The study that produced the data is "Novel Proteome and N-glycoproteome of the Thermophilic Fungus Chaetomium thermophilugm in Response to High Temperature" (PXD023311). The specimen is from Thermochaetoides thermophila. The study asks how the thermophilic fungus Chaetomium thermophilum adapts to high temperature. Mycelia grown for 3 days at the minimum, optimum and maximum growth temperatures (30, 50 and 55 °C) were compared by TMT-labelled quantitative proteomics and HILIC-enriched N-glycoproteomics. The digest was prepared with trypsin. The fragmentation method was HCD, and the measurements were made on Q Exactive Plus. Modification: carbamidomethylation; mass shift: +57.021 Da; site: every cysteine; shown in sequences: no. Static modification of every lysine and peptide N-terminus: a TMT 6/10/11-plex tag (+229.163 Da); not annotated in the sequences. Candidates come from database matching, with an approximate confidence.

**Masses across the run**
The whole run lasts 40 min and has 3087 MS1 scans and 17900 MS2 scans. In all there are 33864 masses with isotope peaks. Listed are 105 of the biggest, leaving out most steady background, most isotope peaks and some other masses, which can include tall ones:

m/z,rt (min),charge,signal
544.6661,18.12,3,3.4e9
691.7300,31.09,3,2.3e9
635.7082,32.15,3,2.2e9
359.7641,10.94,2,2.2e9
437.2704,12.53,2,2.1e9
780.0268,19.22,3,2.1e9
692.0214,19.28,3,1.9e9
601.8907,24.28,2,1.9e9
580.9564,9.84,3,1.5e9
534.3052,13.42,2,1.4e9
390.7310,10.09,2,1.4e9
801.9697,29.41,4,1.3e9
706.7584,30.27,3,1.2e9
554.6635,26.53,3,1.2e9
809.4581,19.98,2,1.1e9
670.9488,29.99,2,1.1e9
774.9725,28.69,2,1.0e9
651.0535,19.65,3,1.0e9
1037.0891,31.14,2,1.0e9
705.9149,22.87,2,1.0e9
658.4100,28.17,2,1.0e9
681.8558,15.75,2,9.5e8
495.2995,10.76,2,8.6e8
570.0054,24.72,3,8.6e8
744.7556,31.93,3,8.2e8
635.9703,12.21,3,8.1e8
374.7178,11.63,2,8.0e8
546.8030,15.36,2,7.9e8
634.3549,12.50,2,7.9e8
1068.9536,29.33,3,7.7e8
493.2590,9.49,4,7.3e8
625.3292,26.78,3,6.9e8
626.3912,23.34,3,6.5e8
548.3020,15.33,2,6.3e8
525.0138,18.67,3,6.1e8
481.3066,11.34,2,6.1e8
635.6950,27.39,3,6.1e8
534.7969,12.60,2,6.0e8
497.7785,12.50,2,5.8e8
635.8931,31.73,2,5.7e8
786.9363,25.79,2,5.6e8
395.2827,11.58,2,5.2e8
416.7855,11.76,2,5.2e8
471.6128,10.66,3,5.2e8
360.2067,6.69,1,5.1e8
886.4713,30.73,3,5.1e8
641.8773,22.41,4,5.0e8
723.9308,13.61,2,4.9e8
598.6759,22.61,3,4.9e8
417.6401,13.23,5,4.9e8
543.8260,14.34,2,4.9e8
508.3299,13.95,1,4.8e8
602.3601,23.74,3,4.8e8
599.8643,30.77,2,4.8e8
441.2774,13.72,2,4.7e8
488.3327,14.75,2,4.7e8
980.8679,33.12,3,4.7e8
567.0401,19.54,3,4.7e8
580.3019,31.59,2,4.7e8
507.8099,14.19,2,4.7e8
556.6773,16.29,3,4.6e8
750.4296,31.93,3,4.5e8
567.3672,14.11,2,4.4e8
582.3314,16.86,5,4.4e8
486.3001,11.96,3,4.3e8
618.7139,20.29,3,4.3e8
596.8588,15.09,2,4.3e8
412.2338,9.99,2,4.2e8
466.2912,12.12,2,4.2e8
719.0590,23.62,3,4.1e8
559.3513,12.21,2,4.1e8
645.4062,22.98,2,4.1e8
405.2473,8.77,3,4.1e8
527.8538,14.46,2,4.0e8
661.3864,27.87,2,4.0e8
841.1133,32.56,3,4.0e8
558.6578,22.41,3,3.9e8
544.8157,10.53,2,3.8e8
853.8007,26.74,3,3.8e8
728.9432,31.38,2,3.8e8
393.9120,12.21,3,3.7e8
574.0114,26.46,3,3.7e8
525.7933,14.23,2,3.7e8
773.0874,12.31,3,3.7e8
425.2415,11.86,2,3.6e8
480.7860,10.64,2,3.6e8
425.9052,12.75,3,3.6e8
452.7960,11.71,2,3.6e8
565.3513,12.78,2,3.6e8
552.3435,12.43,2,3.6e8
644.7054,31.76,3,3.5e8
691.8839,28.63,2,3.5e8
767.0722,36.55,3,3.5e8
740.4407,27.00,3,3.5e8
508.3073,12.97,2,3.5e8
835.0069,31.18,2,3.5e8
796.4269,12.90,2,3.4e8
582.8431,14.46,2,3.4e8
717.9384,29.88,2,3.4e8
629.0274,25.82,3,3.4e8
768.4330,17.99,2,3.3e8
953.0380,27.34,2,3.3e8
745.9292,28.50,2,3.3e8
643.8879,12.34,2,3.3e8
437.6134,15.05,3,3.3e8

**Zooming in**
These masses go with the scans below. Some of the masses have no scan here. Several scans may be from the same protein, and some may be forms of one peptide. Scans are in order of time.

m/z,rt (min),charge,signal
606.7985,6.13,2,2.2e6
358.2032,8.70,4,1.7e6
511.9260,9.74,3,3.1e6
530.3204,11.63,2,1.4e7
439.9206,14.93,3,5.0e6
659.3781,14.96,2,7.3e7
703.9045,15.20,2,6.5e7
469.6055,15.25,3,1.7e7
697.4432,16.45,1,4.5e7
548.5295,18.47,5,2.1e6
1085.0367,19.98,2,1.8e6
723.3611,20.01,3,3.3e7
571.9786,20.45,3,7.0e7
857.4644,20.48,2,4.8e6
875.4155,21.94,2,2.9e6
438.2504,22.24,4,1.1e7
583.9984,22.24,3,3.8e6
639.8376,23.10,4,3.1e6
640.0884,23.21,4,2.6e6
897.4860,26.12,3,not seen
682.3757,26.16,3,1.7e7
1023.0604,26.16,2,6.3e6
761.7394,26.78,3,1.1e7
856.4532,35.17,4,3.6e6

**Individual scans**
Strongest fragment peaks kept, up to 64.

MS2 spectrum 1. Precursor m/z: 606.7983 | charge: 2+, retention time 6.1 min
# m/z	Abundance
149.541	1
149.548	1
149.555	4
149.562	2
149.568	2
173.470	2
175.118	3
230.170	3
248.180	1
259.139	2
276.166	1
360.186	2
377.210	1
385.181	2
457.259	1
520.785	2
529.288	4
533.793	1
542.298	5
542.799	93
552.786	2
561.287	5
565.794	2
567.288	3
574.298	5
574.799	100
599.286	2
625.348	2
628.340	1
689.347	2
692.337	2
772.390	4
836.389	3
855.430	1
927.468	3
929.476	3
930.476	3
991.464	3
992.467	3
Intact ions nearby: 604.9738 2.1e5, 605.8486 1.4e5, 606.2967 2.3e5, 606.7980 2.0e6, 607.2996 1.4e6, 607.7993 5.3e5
Assigned peaks: 175.12 y(1), 276.17 y(2), 692.34 y(6), 689.35 b(5), 836.39 b(6), 259.14 y(2)-NH3, 360.19 y(3)-NH3, 628.34 y(6)-CH4SO, 772.39 y(8)-CH4SO, 457.26 b(3)-CH4SO, 625.35 b(5)-CH4SO, 574.80 prec-CH4SO^2, 230.17 whole tag
ID: M[Oxidation]GSPAM[Oxidation]TTR (strong, 90%)
Protein: Serine hydroxymethyltransferase (CTHT_0047070, G0S9T2, Chaetomium thermophilum)

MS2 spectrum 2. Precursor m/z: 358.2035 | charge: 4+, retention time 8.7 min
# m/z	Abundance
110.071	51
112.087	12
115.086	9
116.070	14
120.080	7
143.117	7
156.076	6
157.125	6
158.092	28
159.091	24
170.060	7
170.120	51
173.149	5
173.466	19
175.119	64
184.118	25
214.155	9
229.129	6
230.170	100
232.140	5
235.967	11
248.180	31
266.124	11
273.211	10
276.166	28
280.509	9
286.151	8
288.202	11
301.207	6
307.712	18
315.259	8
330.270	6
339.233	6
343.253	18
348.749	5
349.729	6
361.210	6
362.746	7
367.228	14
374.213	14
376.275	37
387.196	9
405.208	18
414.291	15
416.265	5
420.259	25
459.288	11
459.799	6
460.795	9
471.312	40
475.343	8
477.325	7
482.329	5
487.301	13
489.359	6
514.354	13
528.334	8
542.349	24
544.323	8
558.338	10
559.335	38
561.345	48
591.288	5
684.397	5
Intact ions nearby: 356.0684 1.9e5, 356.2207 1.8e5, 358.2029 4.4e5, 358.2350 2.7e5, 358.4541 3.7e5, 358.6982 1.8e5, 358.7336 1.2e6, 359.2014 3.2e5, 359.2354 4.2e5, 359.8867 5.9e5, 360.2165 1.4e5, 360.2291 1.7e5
Assigned peaks: 175.12 y(1), 276.17 y(2), 405.21 y(3), 591.29 y(4), 367.23 b(1), 184.12 b(1)^2, 362.75 b(2)^2, 420.26 b(3)^2, 280.51 b(3)^3, 158.09 y(1)-NH3, 387.20 y(3)-H2O, 339.23 a(1), 110.07 H immonium, 112.09 R-NH3 immonium, 159.09 W immonium, 230.17 whole tag
ID: HKDWETR (strong, 90%)
Protein: TATA-binding protein-associated factor mot1 (CTHT_0026210, G0S6C0, Chaetomium thermophilum)

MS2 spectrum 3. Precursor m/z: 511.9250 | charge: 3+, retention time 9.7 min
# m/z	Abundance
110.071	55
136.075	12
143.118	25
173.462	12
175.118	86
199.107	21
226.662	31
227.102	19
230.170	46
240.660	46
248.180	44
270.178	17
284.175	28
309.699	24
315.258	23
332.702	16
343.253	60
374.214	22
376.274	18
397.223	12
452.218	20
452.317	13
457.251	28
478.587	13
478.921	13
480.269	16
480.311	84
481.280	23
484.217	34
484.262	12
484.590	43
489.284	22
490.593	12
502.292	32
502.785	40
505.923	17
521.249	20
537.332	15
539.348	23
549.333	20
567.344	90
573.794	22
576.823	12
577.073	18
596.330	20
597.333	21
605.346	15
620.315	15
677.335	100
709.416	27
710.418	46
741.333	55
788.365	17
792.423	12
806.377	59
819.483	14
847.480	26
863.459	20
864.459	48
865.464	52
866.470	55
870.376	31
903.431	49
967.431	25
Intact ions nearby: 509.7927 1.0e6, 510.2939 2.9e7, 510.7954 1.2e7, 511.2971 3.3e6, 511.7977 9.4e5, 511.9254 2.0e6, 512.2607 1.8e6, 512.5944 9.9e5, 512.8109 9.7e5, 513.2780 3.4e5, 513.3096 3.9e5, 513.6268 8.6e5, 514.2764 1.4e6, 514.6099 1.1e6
Assigned peaks: 175.12 y(1), 374.21 y(3), 521.25 y(4), 741.33 y(6), 870.38 y(7), 967.43 y(8), 484.22 y(8)^2, 343.25 b(1), 480.31 b(2), 240.66 b(2)^2, 567.34 b(3), 284.18 b(3)^2, 332.70 b(4)^2, 397.22 b(5)^2, 457.25 y(4)-CH4SO, 620.32 y(5)-CH4SO, 677.34 y(6)-CH4SO, 806.38 y(7)-CH4SO, 903.43 y(8)-CH4SO, 452.22 y(8)-CH4SO^2, 549.33 b(3)-H2O, 315.26 a(1), 452.32 a(2), 539.35 a(3), 490.59 prec-CH4SO^3, 505.92 prec-H2O^3, 110.07 H immonium, 136.08 Y immonium, 230.17 whole tag
ID: IHSPEGYM[Oxidation]QAR (very strong, 99%)
Protein: nitric oxide dioxygenase (CTHT_0058780, G0SCY1, Chaetomium thermophilum)

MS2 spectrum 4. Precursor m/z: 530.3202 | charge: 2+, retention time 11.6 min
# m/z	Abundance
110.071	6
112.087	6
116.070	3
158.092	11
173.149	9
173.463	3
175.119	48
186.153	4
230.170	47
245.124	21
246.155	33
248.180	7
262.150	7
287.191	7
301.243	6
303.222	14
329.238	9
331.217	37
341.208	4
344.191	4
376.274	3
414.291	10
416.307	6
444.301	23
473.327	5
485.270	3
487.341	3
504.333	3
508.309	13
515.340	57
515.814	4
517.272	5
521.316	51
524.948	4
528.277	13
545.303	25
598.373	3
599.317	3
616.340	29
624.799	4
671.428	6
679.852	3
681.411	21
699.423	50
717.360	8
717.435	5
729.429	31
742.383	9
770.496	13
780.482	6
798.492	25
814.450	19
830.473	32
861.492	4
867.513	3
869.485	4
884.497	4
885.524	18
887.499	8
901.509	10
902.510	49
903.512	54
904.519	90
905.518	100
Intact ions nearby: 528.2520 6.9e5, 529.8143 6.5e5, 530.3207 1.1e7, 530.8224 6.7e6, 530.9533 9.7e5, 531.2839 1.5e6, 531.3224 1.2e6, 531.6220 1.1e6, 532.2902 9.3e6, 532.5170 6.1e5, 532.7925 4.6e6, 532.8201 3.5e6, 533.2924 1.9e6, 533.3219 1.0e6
Assigned peaks: 175.12 y(1), 262.15 y(2), 545.30 y(5), 616.34 y(6), 729.43 y(7), 331.22 b(1), 444.30 b(2), 515.34 b(3), 699.42 b(5), 798.49 b(6), 885.52 b(7), 158.09 y(1)-NH3, 245.12 y(2)-NH3, 344.19 y(3)-NH3, 528.28 y(5)-NH3, 599.32 y(6)-NH3, 681.41 b(5)-H2O, 780.48 b(6)-H2O, 867.51 b(7)-H2O, 303.22 a(1), 416.31 a(2), 487.34 a(3), 671.43 a(5), 770.50 a(6), 521.32 prec-H2O^2, 112.09 R-NH3 immonium, 230.17 whole tag
ID: TIAPSVSR (very strong, 99%)
Protein: C2H2-type domain-containing protein (CTHT_0054450, G0SBQ9, Chaetomium thermophilum)

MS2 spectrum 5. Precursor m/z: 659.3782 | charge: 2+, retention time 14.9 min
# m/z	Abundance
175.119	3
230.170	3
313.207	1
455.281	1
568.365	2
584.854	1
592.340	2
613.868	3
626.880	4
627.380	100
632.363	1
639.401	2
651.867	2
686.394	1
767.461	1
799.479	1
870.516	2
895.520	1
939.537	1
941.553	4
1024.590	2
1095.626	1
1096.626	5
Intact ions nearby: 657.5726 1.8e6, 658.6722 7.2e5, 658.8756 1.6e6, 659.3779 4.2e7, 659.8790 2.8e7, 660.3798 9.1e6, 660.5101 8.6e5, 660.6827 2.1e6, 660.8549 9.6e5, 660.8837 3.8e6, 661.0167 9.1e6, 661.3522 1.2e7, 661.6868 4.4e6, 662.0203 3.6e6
Assigned peaks: 175.12 y(1), 686.39 y(6), 799.48 y(7), 870.52 y(8), 941.55 y(9), 632.36 b(4), 455.28 b(3)-CH4SO, 568.37 b(4)-CH4SO, 639.40 b(5)-CH4SO, 767.46 b(6)-CH4SO, 895.52 b(7)-CH4SO, 627.38 prec-CH4SO^2, 230.17 whole tag
ID: M[Oxidation]AALAQQIAR (strong, 90%)
Protein: O-methyltransferase C-terminal domain-containing protein (CTHT_0014040, G0S1L6, Chaetomium thermophilum)

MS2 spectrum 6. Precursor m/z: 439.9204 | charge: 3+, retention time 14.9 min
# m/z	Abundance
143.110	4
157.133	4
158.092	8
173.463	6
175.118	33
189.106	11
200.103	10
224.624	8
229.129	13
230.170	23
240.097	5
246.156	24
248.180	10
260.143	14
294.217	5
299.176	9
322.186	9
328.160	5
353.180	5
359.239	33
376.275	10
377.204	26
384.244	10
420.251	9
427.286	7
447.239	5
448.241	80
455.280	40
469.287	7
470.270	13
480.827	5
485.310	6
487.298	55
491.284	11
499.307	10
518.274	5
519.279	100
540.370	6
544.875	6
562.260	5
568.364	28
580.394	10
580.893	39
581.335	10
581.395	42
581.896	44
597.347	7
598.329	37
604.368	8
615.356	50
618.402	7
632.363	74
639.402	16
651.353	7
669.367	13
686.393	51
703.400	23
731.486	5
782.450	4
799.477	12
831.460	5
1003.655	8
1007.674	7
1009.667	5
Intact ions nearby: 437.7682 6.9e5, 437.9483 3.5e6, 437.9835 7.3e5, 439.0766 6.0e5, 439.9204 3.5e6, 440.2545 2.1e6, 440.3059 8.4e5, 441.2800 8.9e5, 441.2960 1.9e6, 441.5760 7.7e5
Same neutral mass as scan 5, at another charge and at about the same time. Shared peaks include that scan's b(4), y(1), y(6) and y(7).
Assigned peaks: 175.12 y(1), 246.16 y(2), 359.24 y(3), 487.30 y(4), 615.36 y(5), 686.39 y(6), 799.48 y(7), 377.20 b(1), 448.24 b(2), 519.28 b(3), 632.36 b(4), 703.40 b(5), 831.46 b(6), 158.09 y(1)-NH3, 229.13 y(2)-NH3, 469.29 y(4)-H2O, 470.27 y(4)-NH3, 598.33 y(5)-NH3, 669.37 y(6)-NH3, 782.45 y(7)-NH3, 384.24 b(2)-CH4SO, 455.28 b(3)-CH4SO, 568.36 b(4)-CH4SO, 639.40 b(5)-CH4SO, 420.25 a(2), 491.28 a(3), 604.37 a(4), 200.10 internal AQ, 328.16 internal AQQ, 230.17 whole tag
ID: M[Oxidation]AALAQQIAR (very strong, 99%)
Protein: O-methyltransferase C-terminal domain-containing protein (CTHT_0014040, G0S1L6, Chaetomium thermophilum)

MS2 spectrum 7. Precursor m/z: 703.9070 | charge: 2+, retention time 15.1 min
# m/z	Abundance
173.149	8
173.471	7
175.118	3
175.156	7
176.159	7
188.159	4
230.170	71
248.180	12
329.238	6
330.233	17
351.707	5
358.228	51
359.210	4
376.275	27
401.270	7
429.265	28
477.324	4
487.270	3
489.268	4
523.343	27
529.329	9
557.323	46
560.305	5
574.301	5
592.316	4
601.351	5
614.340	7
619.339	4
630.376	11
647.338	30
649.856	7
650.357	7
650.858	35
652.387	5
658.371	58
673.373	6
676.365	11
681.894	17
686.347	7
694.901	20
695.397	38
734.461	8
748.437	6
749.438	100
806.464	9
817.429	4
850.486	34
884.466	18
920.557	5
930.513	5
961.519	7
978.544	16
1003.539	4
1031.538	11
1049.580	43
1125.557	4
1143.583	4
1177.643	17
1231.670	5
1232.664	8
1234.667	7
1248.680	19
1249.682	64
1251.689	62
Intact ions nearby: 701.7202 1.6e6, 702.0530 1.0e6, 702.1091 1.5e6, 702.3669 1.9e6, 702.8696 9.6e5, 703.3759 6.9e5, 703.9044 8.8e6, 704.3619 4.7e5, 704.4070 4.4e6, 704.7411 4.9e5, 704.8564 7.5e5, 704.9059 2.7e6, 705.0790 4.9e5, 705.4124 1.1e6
Assigned peaks: 376.28 y(1), 523.34 y(2), 652.39 y(3), 749.44 y(4), 850.49 y(5), 978.54 y(6), 1049.58 y(7), 358.23 b(1), 429.27 b(2), 557.32 b(3), 658.37 b(4), 884.47 b(6), 1031.54 b(7), 961.52 y(6)-NH3, 330.23 a(1), 401.27 a(2), 529.33 a(3), 630.38 a(4), 1003.54 a(7), 694.90 prec-H2O^2, 695.40 prec-NH3^2, 230.17 whole tag
ID: QAQTPEFK (very strong, 99%)
Protein: Serine hydroxymethyltransferase (CTHT_0047070, G0S9T2, Chaetomium thermophilum)
Probable second peptide in the scan: EQSVSGLTK (2+, m/z 703.92): 477.32 y(2), 487.27 b(2), 574.30 b(3), 673.37 b(4), 734.46 y(5), 817.43 b(6), 920.56 y(7), 930.51 b(7)

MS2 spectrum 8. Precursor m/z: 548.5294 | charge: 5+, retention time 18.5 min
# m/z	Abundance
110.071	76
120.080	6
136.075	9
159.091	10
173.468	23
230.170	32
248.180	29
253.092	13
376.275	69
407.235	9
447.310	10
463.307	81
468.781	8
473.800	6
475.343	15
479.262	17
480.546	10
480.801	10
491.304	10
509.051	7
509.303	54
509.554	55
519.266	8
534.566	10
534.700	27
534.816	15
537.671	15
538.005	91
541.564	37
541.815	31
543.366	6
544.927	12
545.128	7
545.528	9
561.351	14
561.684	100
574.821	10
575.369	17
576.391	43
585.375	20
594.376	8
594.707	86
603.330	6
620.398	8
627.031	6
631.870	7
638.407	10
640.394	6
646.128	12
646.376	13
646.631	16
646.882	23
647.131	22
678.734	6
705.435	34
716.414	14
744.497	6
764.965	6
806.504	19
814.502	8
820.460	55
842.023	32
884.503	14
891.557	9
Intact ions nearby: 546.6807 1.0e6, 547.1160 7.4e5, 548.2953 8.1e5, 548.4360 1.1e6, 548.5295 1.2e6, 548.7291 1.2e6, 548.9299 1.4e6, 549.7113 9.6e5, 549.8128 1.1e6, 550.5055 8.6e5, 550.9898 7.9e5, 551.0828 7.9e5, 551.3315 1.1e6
Assigned peaks: 376.28 y(1), 463.31 y(2), 576.39 y(3), 705.44 y(4), 820.46 y(5), 479.26 y(6)^2, 806.50 b(9)^2, 538.01 b(9)^3, 842.02 b(10)^2, 561.68 b(10)^3, 891.56 b(11)^2, 594.71 b(11)^3, 640.39 b(12)^3, 678.73 b(13)^3, 544.93 prec-H2O^5, 545.13 prec-NH3^5, 253.09 internal HD, 110.07 H immonium, 230.17 whole tag
ID: KLGGKPVEDAVHDELSK (strong, 95%)
Protein: C2H2-type domain-containing protein (CTHT_0054450, G0SBQ9, Chaetomium thermophilum)

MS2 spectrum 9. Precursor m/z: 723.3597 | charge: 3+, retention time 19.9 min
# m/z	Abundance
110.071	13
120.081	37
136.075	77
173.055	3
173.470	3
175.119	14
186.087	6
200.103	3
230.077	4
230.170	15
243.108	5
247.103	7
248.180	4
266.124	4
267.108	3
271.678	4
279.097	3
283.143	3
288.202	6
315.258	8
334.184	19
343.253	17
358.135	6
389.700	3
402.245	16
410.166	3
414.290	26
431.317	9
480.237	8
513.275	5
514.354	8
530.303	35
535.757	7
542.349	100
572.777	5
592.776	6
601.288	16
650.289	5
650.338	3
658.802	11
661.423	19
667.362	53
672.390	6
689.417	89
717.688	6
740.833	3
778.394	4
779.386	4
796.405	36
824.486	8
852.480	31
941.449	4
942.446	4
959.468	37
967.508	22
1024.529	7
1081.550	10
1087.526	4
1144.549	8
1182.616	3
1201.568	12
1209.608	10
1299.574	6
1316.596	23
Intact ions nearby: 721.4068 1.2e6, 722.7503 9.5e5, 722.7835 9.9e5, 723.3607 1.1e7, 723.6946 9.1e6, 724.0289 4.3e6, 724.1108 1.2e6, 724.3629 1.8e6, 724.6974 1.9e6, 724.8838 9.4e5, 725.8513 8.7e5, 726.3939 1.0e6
Assigned peaks: nothing assigned
ID: none found

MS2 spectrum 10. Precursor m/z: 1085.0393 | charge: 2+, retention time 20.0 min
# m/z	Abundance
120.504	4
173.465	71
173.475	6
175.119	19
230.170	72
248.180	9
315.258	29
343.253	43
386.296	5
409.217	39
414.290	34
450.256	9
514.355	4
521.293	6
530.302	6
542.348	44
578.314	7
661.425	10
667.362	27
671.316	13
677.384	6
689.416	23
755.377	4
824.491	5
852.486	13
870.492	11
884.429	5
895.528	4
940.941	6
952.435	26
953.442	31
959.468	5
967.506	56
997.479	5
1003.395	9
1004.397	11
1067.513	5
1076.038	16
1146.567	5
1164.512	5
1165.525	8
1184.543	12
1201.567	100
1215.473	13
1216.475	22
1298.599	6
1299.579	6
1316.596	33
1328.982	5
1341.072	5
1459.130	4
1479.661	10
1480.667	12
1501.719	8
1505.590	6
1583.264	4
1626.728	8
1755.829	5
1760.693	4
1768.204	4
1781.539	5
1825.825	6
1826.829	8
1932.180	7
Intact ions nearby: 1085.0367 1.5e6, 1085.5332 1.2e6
Assigned peaks: 175.12 y(1), 1201.57 y(11), 1316.60 y(12), 1479.66 y(13), 1626.73 y(14), 689.42 b(3), 852.49 b(4), 967.51 b(5), 997.48 b(15)^2, 1184.54 y(11)-NH3, 1298.60 y(12)-H2O, 1299.58 y(12)-NH3, 661.43 a(3), 1076.04 prec-NH3^2, 230.17 whole tag, 1480.67 y(13) isotope
ID: RRM[Oxidation]YDLHGMAAFDPSR as its M+1 isotope (very weak, 30%)
Protein: Uncharacterized protein (CTHT_0026990, G0S6V3, Chaetomium thermophilum), if the peptide is right

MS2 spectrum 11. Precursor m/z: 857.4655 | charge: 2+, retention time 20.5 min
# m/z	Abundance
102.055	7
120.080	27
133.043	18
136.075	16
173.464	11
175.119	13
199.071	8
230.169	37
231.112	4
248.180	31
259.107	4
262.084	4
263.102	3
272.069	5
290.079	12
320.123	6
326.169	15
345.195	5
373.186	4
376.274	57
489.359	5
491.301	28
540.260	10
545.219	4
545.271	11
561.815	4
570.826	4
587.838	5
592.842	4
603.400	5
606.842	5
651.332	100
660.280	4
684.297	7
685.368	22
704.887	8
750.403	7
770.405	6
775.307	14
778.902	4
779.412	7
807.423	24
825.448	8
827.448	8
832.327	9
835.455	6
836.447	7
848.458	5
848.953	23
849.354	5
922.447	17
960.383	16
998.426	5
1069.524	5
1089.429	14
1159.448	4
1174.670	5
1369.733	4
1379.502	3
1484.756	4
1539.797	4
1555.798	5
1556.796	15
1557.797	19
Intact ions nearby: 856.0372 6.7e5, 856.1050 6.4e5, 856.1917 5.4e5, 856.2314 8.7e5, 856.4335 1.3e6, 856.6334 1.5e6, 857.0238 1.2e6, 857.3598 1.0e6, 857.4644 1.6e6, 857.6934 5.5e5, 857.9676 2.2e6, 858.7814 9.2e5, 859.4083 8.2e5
Assigned peaks: 175.12 y(1), 540.26 y(4), 1369.73 y(9), 685.37 y(9)^2, 345.20 b(1), 1174.67 b(6), 587.84 b(6)^2, 704.89 b(8)^2, 1539.80 b(9), 770.41 b(9)^2, 561.82 y(7)-NH3^2, 848.46 prec-H2O^2, 848.95 prec-NH3^2, 102.06 E immonium, 136.08 Y immonium, 230.17 whole tag
ID: DTEKLEAYMR (strong, 90%)
Protein: O-methyltransferase C-terminal domain-containing protein (CTHT_0014040, G0S1L6, Chaetomium thermophilum)

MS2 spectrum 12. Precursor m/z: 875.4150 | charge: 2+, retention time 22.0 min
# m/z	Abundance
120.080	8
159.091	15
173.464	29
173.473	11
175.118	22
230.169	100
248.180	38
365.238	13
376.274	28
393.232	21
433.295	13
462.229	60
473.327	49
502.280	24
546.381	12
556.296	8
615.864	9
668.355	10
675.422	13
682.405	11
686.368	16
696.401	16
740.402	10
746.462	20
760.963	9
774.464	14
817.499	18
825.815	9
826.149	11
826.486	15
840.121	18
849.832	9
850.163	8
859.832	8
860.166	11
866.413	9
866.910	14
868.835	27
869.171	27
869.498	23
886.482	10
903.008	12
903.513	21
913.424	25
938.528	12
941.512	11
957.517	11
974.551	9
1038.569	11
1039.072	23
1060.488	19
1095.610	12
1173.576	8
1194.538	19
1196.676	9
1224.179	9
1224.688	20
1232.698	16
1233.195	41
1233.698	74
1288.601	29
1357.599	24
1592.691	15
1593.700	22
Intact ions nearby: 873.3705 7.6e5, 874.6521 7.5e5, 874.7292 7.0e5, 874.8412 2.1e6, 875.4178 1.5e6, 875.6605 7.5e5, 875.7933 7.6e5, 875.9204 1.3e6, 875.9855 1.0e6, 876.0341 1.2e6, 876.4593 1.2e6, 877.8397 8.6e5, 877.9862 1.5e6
Assigned peaks: 175.12 y(1), 462.23 y(4), 1194.54 y(11), 1357.60 y(12), 393.23 b(1), 556.30 b(2), 913.42 b(6), 1060.49 b(7), 1173.58 b(8), 1288.60 b(9), 365.24 a(1), 866.41 prec-H2O^2, 866.91 prec-NH3^2, 120.08 F immonium, 230.17 whole tag
ID: YYGGNEFIDASER (very strong, 99%)
Protein: Serine hydroxymethyltransferase (CTHT_0047070, G0S9T2, Chaetomium thermophilum)

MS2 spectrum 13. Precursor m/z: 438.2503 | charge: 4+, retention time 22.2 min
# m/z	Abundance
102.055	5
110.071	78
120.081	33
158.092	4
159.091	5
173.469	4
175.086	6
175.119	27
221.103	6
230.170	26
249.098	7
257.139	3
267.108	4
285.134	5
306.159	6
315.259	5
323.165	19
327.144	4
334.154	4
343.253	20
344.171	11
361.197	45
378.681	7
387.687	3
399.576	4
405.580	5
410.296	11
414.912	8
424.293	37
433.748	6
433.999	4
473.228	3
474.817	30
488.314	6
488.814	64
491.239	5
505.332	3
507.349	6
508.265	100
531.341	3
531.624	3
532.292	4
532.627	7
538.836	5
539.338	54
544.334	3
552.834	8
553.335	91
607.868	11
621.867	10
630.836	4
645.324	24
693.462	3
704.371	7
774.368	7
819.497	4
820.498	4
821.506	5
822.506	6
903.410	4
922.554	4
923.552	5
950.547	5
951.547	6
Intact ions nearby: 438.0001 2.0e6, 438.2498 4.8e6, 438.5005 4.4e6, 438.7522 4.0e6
Assigned peaks: 175.12 y(1), 361.20 y(2), 508.27 y(3), 645.32 y(4), 323.17 y(4)^2, 774.37 y(5), 387.69 y(5)^2, 903.41 y(6), 630.84 y(7)^2, 704.37 y(8)^2, 343.25 b(1), 424.29 b(3)^2, 488.81 b(4)^2, 553.34 b(5)^2, 621.87 b(6)^2, 414.91 b(6)^3, 158.09 y(1)-NH3, 344.17 y(2)-NH3, 491.24 y(3)-NH3, 378.68 y(5)-H2O^2, 544.33 b(5)-H2O^2, 315.26 a(1), 433.75 prec-H2O^4, 249.10 internal EH-H2O, 257.14 internal HF-CO, 267.11 internal EH, 285.13 internal HF, 306.16 internal FW-CO, 334.15 internal FW, 505.33 internal FK, 102.06 E immonium, 110.07 H immonium, 120.08 F immonium, 159.09 W immonium, 230.17 whole tag, 434.00 prec-H2O^4 isotope
ID: LFKEEHFWR (very strong, 99%)
Protein: C2H2-type domain-containing protein (CTHT_0054450, G0SBQ9, Chaetomium thermophilum)

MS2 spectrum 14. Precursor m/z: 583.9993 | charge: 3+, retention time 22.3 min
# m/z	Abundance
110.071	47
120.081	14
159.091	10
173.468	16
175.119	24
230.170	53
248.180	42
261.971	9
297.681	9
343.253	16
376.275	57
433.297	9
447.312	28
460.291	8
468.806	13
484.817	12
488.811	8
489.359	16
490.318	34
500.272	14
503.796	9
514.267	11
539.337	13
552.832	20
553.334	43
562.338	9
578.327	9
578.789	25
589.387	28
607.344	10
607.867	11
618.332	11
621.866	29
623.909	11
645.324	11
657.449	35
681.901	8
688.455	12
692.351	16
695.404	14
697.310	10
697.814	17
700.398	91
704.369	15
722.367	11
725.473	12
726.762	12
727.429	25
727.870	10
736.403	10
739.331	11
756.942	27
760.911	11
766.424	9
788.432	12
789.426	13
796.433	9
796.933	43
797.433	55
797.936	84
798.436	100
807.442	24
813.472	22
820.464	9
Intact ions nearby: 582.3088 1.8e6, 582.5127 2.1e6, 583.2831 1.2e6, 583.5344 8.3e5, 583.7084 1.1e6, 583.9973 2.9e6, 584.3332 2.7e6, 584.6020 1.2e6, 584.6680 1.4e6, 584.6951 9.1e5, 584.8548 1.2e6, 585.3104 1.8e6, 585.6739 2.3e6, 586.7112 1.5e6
The same neutral mass as scan 13, at another charge and at about the same time. The peaks in common include that scan's b(1), b(4)^2, b(5)^2, b(6)^2, y(1), y(4) and y(8)^2.
Assigned peaks: 175.12 y(1), 645.32 y(4), 704.37 y(8)^2, 343.25 b(1), 490.32 b(2), 488.81 b(4)^2, 553.33 b(5)^2, 621.87 b(6)^2, 695.40 b(7)^2, 788.43 b(8)^2, 578.33 prec-NH3^3, 110.07 H immonium, 120.08 F immonium, 159.09 W immonium, 230.17 whole tag
ID: LFKEEHFWR (very strong, 99%)
Protein: C2H2-type domain-containing protein (CTHT_0054450, G0SBQ9, Chaetomium thermophilum)

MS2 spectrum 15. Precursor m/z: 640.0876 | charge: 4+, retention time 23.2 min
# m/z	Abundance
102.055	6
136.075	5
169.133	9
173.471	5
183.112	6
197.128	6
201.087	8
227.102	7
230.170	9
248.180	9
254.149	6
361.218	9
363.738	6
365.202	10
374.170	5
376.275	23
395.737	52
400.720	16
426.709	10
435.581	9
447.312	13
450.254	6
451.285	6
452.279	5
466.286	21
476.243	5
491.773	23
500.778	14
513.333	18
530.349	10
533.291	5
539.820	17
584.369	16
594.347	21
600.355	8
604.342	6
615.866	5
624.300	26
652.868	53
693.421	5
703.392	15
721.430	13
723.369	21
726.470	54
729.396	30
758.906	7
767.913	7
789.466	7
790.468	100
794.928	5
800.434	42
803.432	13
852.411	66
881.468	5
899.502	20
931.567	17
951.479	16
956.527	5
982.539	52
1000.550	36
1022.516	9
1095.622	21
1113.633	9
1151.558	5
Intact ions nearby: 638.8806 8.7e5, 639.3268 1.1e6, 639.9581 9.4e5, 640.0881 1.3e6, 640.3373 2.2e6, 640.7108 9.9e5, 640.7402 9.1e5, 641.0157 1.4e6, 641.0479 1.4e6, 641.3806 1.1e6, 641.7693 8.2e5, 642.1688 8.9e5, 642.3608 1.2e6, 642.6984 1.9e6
Assigned peaks: 376.28 y(1), 513.33 y(2), 584.37 y(3), 721.43 y(4), 361.22 y(4)^2, 931.57 y(6), 466.29 y(6)^2, 539.82 y(7)^2, 604.34 y(8)^2, 652.87 y(9)^2, 435.58 y(9)^3, 703.39 y(10)^2, 767.91 y(11)^2, 803.43 y(12)^2, 624.30 b(3), 723.37 b(4), 852.41 b(5), 951.48 b(6), 1022.52 b(7), 1151.56 b(8), 758.91 y(11)-H2O^2, 374.17 internal PEF, 102.06 E immonium, 230.17 whole tag
ID: FSCVEVAETPEFPIHAHK as its M+1 isotope (very strong, 99%)
Protein: TATA-binding protein-associated factor mot1 (CTHT_0026210, G0S6C0, Chaetomium thermophilum)

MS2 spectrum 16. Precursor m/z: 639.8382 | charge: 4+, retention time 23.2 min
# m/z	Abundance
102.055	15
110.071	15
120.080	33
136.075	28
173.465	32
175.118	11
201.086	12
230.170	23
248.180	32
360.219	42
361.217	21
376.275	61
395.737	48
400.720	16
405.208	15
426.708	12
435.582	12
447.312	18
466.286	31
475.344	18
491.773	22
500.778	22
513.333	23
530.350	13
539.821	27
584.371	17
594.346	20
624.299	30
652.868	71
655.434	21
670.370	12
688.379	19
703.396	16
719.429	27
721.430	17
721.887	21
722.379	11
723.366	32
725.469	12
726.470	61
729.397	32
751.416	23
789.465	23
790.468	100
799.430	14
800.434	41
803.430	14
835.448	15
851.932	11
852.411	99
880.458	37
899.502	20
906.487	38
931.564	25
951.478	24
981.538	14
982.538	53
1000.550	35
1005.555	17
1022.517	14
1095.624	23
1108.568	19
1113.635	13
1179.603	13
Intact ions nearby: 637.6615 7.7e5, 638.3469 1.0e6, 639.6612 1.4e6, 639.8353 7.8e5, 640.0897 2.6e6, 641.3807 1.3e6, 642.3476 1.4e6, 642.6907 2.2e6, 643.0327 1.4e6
Assigned peaks: 376.28 y(1), 513.33 y(2), 584.37 y(3), 721.43 y(4), 361.22 y(4)^2, 931.56 y(6), 466.29 y(6)^2, 539.82 y(7)^2, 360.22 y(7)^3, 652.87 y(9)^2, 435.58 y(9)^3, 703.40 y(10)^2, 803.43 y(12)^2, 624.30 b(3), 723.37 b(4), 852.41 b(5), 951.48 b(6), 1022.52 b(7), 102.06 E immonium, 110.07 H immonium, 120.08 F immonium, 230.17 whole tag
ID: FSCVEVAETPEFPIHAHK (very strong, 99%)
Protein: TATA-binding protein-associated factor mot1 (CTHT_0026210, G0S6C0, Chaetomium thermophilum)

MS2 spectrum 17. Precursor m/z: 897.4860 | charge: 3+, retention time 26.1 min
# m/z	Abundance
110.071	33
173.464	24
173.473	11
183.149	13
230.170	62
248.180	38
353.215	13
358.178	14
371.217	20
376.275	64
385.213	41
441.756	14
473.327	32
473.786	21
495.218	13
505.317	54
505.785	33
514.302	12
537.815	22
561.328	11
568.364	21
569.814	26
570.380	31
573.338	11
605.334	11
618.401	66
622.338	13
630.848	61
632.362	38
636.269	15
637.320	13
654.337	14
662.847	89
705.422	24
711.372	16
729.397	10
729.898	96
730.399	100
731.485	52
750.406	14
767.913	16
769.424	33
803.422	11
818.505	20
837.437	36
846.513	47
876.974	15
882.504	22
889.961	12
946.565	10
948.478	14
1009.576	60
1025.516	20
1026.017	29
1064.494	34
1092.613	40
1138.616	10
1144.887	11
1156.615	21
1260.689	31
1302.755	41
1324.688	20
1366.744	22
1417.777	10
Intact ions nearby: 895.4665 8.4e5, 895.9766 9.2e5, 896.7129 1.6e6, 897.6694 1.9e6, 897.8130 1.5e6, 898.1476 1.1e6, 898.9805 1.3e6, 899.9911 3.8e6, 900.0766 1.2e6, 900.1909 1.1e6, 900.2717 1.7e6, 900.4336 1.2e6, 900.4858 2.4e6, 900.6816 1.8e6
Assigned peaks: 376.28 y(1), 505.32 y(2), 618.40 y(3), 731.49 y(4), 846.51 y(5), 1009.58 y(6), 1156.62 y(7), 1366.74 y(9), 561.33 b(3), 632.36 b(4), 769.42 b(5), 385.21 b(5)^2, 882.50 b(6), 441.76 b(6)^2, 505.79 b(7)^2, 1138.62 b(8), 569.81 b(8)^2, 605.33 b(9)^2, 1324.69 b(10), 662.85 b(10)^2, 711.37 b(11)^2, 767.91 b(12)^2, 1092.61 y(7)-CH4SO, 1302.76 y(9)-CH4SO, 1417.78 y(10)-CH4SO, 568.36 b(4)-CH4SO, 705.42 b(5)-CH4SO, 818.51 b(6)-CH4SO, 946.57 b(7)-CH4SO, 1260.69 b(10)-CH4SO, 654.34 b(10)-NH3^2, 358.18 internal PIM[Oxidation], 636.27 internal PIM[Oxidation]YD, 110.07 H immonium, 230.17 whole tag
ID: M[Oxidation]LAAHLQQADPIM[Oxidation]YDIIEK (strong, 90%)
Protein: Serine hydroxymethyltransferase (CTHT_0047070, G0S9T2, Chaetomium thermophilum)

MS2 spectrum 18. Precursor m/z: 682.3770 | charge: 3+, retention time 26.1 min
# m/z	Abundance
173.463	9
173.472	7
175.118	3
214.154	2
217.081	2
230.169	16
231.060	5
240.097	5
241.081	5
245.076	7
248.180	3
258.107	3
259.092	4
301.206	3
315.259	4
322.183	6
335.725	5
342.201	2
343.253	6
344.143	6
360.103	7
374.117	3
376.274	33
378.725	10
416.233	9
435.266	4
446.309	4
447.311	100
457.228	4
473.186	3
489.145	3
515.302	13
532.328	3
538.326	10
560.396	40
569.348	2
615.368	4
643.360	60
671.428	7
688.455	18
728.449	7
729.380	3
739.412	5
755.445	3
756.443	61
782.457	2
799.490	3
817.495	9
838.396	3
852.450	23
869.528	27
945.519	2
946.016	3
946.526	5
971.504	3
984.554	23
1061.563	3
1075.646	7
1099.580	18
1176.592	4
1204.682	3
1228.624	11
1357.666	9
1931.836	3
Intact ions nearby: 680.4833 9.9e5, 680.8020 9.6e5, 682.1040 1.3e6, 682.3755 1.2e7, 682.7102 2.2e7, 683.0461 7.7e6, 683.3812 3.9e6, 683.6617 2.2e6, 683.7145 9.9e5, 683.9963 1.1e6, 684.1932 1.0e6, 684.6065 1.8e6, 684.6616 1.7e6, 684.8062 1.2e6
Assigned peaks: 376.27 y(1), 447.31 y(2), 560.40 y(3), 688.46 y(4), 817.50 y(5), 1061.56 y(7), 1176.59 y(8), 301.21 b(1), 416.23 b(2), 515.30 b(3), 643.36 b(4), 756.44 b(5), 869.53 b(6), 984.55 b(7), 1099.58 b(8), 1228.62 b(9), 1357.67 b(10), 671.43 y(4)-NH3, 799.49 y(5)-H2O, 739.41 b(5)-NH3, 615.37 a(4), 728.45 a(5), 217.08 internal DE-CO, 231.06 internal DD, 240.10 internal EQ-H2O, 241.08 internal EE-H2O, 245.08 internal DE, 258.11 internal EQ, 259.09 internal EE, 342.20 internal LLD, 344.14 internal LDD, 360.10 internal DDE, 374.12 internal DEE, 457.23 internal LLDD, 473.19 internal LDDE, 489.15 internal DDEE, 230.17 whole tag
ID: ADVQLLDDEEQIAK (very strong, 99%)
Protein: Importin N-terminal domain-containing protein (CTHT_0048920, G0SB52, Chaetomium thermophilum)

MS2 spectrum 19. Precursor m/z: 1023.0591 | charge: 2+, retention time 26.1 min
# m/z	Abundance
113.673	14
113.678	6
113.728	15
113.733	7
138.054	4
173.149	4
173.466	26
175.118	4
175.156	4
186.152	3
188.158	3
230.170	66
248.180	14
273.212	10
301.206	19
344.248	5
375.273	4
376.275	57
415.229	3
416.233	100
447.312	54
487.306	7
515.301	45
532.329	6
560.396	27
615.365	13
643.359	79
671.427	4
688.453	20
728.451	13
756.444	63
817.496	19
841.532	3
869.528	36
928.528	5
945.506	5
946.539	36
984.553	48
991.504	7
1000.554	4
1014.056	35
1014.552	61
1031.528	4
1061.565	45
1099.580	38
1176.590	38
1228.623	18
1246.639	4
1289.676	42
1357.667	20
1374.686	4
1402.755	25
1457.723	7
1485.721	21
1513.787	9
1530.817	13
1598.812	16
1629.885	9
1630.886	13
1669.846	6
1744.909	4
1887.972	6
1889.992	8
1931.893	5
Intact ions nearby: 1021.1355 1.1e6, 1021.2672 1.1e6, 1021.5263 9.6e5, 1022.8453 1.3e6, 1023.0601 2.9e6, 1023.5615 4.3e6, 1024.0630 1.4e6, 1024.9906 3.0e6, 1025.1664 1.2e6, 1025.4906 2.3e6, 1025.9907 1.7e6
Same neutral mass as scan 18, at another charge and at about the same time. Shared peaks include scan 18's b(10), y(1), y(2), y(3), y(4), y(5), y(7) and y(8).
Assigned peaks: 376.28 y(1), 447.31 y(2), 560.40 y(3), 688.45 y(4), 817.50 y(5), 946.54 y(6), 1061.57 y(7), 1176.59 y(8), 1289.68 y(9), 1402.76 y(10), 1530.82 y(11), 1629.89 y(12), 1744.91 y(13), 301.21 b(1), 416.23 b(2), 515.30 b(3), 643.36 b(4), 756.44 b(5), 869.53 b(6), 984.55 b(7), 1099.58 b(8), 1228.62 b(9), 1357.67 b(10), 1485.72 b(11), 1598.81 b(12), 1669.85 b(13), 671.43 y(4)-NH3, 928.53 y(6)-H2O, 1513.79 y(11)-NH3, 273.21 a(1), 487.31 a(3), 615.37 a(4), 728.45 a(5), 841.53 a(6), 1457.72 a(11), 1014.06 prec-H2O^2, 1014.55 prec-NH3^2, 230.17 whole tag, 1630.89 y(12) isotope
ID: ADVQLLDDEEQIAK (very strong, 99%)
Protein: Importin N-terminal domain-containing protein (CTHT_0048920, G0SB52, Chaetomium thermophilum)

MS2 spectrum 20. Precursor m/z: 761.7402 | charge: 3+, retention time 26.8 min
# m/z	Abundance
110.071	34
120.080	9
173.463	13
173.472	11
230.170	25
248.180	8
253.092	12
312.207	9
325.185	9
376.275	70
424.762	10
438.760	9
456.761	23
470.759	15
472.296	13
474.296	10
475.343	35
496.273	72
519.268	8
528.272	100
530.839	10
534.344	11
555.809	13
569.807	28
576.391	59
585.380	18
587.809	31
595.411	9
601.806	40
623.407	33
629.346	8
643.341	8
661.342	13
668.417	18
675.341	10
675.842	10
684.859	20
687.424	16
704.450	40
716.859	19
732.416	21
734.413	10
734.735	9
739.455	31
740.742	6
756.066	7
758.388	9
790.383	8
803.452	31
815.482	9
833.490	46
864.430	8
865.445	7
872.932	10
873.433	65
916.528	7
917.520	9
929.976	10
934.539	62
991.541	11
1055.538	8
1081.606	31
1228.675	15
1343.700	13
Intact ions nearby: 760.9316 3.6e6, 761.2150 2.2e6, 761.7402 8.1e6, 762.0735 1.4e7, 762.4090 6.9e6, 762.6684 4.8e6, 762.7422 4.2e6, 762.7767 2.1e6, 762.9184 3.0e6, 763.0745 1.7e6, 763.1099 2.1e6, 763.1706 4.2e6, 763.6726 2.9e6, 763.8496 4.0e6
Assigned peaks: 376.28 y(1), 475.34 y(2), 576.39 y(3), 704.45 y(4), 833.49 y(5), 934.54 y(6), 1081.61 y(7), 1228.68 y(8), 1343.70 y(9), 472.30 b(2), 585.38 b(3), 732.42 b(4), 803.45 b(5), 470.76 b(6)^2, 1055.54 b(7), 528.27 b(7)^2, 601.81 b(8)^2, 675.34 b(9)^2, 790.38 b(11)^2, 687.42 y(4)-NH3, 815.48 y(5)-H2O, 916.53 y(6)-H2O, 917.52 y(6)-NH3, 668.42 b(4)-CH4SO, 739.46 b(5)-CH4SO, 991.54 b(7)-CH4SO, 519.27 b(7)-H2O^2, 716.86 b(10)-H2O^2, 756.07 prec-NH3^3, 253.09 internal HD, 110.07 H immonium, 120.08 F immonium, 230.17 whole tag, 675.84 b(9)^2 isotope
ID: IELM[Oxidation]AHDFFTEQTVK (very strong, 99%)
Protein: O-methyltransferase C-terminal domain-containing protein (CTHT_0014040, G0S1L6, Chaetomium thermophilum)

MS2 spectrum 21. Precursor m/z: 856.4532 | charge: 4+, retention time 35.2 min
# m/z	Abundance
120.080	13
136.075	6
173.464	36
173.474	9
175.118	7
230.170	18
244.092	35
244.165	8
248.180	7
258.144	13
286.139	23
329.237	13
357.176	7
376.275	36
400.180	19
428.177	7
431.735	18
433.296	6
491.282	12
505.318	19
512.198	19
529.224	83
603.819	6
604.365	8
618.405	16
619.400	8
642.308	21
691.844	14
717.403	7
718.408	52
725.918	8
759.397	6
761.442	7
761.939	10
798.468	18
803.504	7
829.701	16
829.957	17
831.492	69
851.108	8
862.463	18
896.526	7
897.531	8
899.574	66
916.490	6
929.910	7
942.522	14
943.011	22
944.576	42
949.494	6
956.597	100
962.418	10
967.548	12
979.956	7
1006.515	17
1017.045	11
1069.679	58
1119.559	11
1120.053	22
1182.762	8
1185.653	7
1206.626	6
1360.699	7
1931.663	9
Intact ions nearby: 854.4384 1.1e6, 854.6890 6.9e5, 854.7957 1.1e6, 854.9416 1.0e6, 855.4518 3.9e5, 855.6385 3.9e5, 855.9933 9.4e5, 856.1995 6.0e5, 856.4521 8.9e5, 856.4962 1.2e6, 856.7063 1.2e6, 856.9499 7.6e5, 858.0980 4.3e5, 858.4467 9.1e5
Assigned peaks: 376.28 y(1), 862.46 y(5), 431.74 y(5)^2, 949.49 y(6), 1006.52 y(7), 491.28 b(2), 604.37 b(3), 718.41 b(4), 831.49 b(5), 944.58 b(6), 798.47 y(5)-CH4SO, 942.52 y(7)-CH4SO, 258.14 internal LGS, 357.18 internal DALG, 428.18 internal PSEN, 120.08 F immonium, 230.17 whole tag
ID: NFINLIPSENFTSQAVLDALGSPM[Oxidation]QNK (strong, 90%)
Protein: Serine hydroxymethyltransferase (CTHT_0047070, G0S9T2, Chaetomium thermophilum)

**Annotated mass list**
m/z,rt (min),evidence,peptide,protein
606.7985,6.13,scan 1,M[Oxidation]GSPAM[Oxidation]TTR,Serine hydroxymethyltransferase (G0S9T2)
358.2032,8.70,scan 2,HKDWETR,TATA-binding protein-associated factor mot1 (G0S6C0)
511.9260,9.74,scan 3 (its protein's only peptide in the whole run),IHSPEGYM[Oxidation]QAR,nitric oxide dioxygenase (G0SCY1) (rests on one peptide)
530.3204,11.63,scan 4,TIAPSVSR,C2H2-type domain-containing protein (G0SBQ9)
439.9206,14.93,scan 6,M[Oxidation]AALAQQIAR,O-methyltransferase C-terminal domain-containing protein (G0S1L6)
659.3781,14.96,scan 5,M[Oxidation]AALAQQIAR,O-methyltransferase C-terminal domain-containing protein (G0S1L6)
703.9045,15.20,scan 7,QAQTPEFK,Serine hydroxymethyltransferase (G0S9T2)
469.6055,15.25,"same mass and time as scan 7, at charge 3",QAQTPEFK,Serine hydroxymethyltransferase (G0S9T2)
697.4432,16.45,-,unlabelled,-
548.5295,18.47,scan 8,KLGGKPVEDAVHDELSK,C2H2-type domain-containing protein (G0SBQ9)
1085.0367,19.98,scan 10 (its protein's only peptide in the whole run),RRM[Oxidation]YDLHGMAAFDPSR as its M+1 isotope (only a guess),"Uncharacterized protein (G0S6V3), if the peptide is right (rests on one peptide)"
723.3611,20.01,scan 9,unlabelled,-
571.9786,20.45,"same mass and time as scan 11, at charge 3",DTEKLEAYMR,O-methyltransferase C-terminal domain-containing protein (G0S1L6)
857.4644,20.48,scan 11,DTEKLEAYMR,O-methyltransferase C-terminal domain-containing protein (G0S1L6)
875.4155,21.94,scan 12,YYGGNEFIDASER,Serine hydroxymethyltransferase (G0S9T2)
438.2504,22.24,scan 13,LFKEEHFWR,C2H2-type domain-containing protein (G0SBQ9)
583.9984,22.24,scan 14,LFKEEHFWR,C2H2-type domain-containing protein (G0SBQ9)
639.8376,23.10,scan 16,FSCVEVAETPEFPIHAHK,TATA-binding protein-associated factor mot1 (G0S6C0)
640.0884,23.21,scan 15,FSCVEVAETPEFPIHAHK as its M+1 isotope,TATA-binding protein-associated factor mot1 (G0S6C0)
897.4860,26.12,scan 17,M[Oxidation]LAAHLQQADPIM[Oxidation]YDIIEK,Serine hydroxymethyltransferase (G0S9T2)
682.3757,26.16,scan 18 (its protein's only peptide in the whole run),ADVQLLDDEEQIAK,Importin N-terminal domain-containing protein (G0SB52) (rests on one peptide)
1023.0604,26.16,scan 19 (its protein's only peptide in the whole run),ADVQLLDDEEQIAK,Importin N-terminal domain-containing protein (G0SB52) (rests on one peptide)
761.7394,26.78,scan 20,IELM[Oxidation]AHDFFTEQTVK,O-methyltransferase C-terminal domain-containing protein (G0S1L6)
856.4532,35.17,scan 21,NFINLIPSENFTSQAVLDALGSPM[Oxidation]QNK,Serine hydroxymethyltransferase (G0S9T2)

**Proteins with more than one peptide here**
- Scans 1, 7, 12, 17 and 21: 5 peptides of Serine hydroxymethyltransferase (CTHT_0047070, G0S9T2, Chaetomium thermophilum). These scans cover residues 53-71, 78-104, 114-126, 350-357 and 441-449 of its 532 residues.
- Scans 2, 15 and 16: 2 peptides of TATA-binding protein-associated factor mot1 (CTHT_0026210, G0S6C0, Chaetomium thermophilum). These scans cover residues 52-58 and 1007-1024 of its 1886 residues.
- Scans 4, 8, 13 and 14: 3 peptides of C2H2-type domain-containing protein (CTHT_0054450, G0SBQ9, Chaetomium thermophilum). These scans cover residues 292-299, 647-663 and 683-691 of its 908 residues.
- Scans 5, 6, 11 and 20: 3 peptides of O-methyltransferase C-terminal domain-containing protein (CTHT_0014040, G0S1L6, Chaetomium thermophilum). These scans cover residues 87-106 and 387-401 of its 523 residues.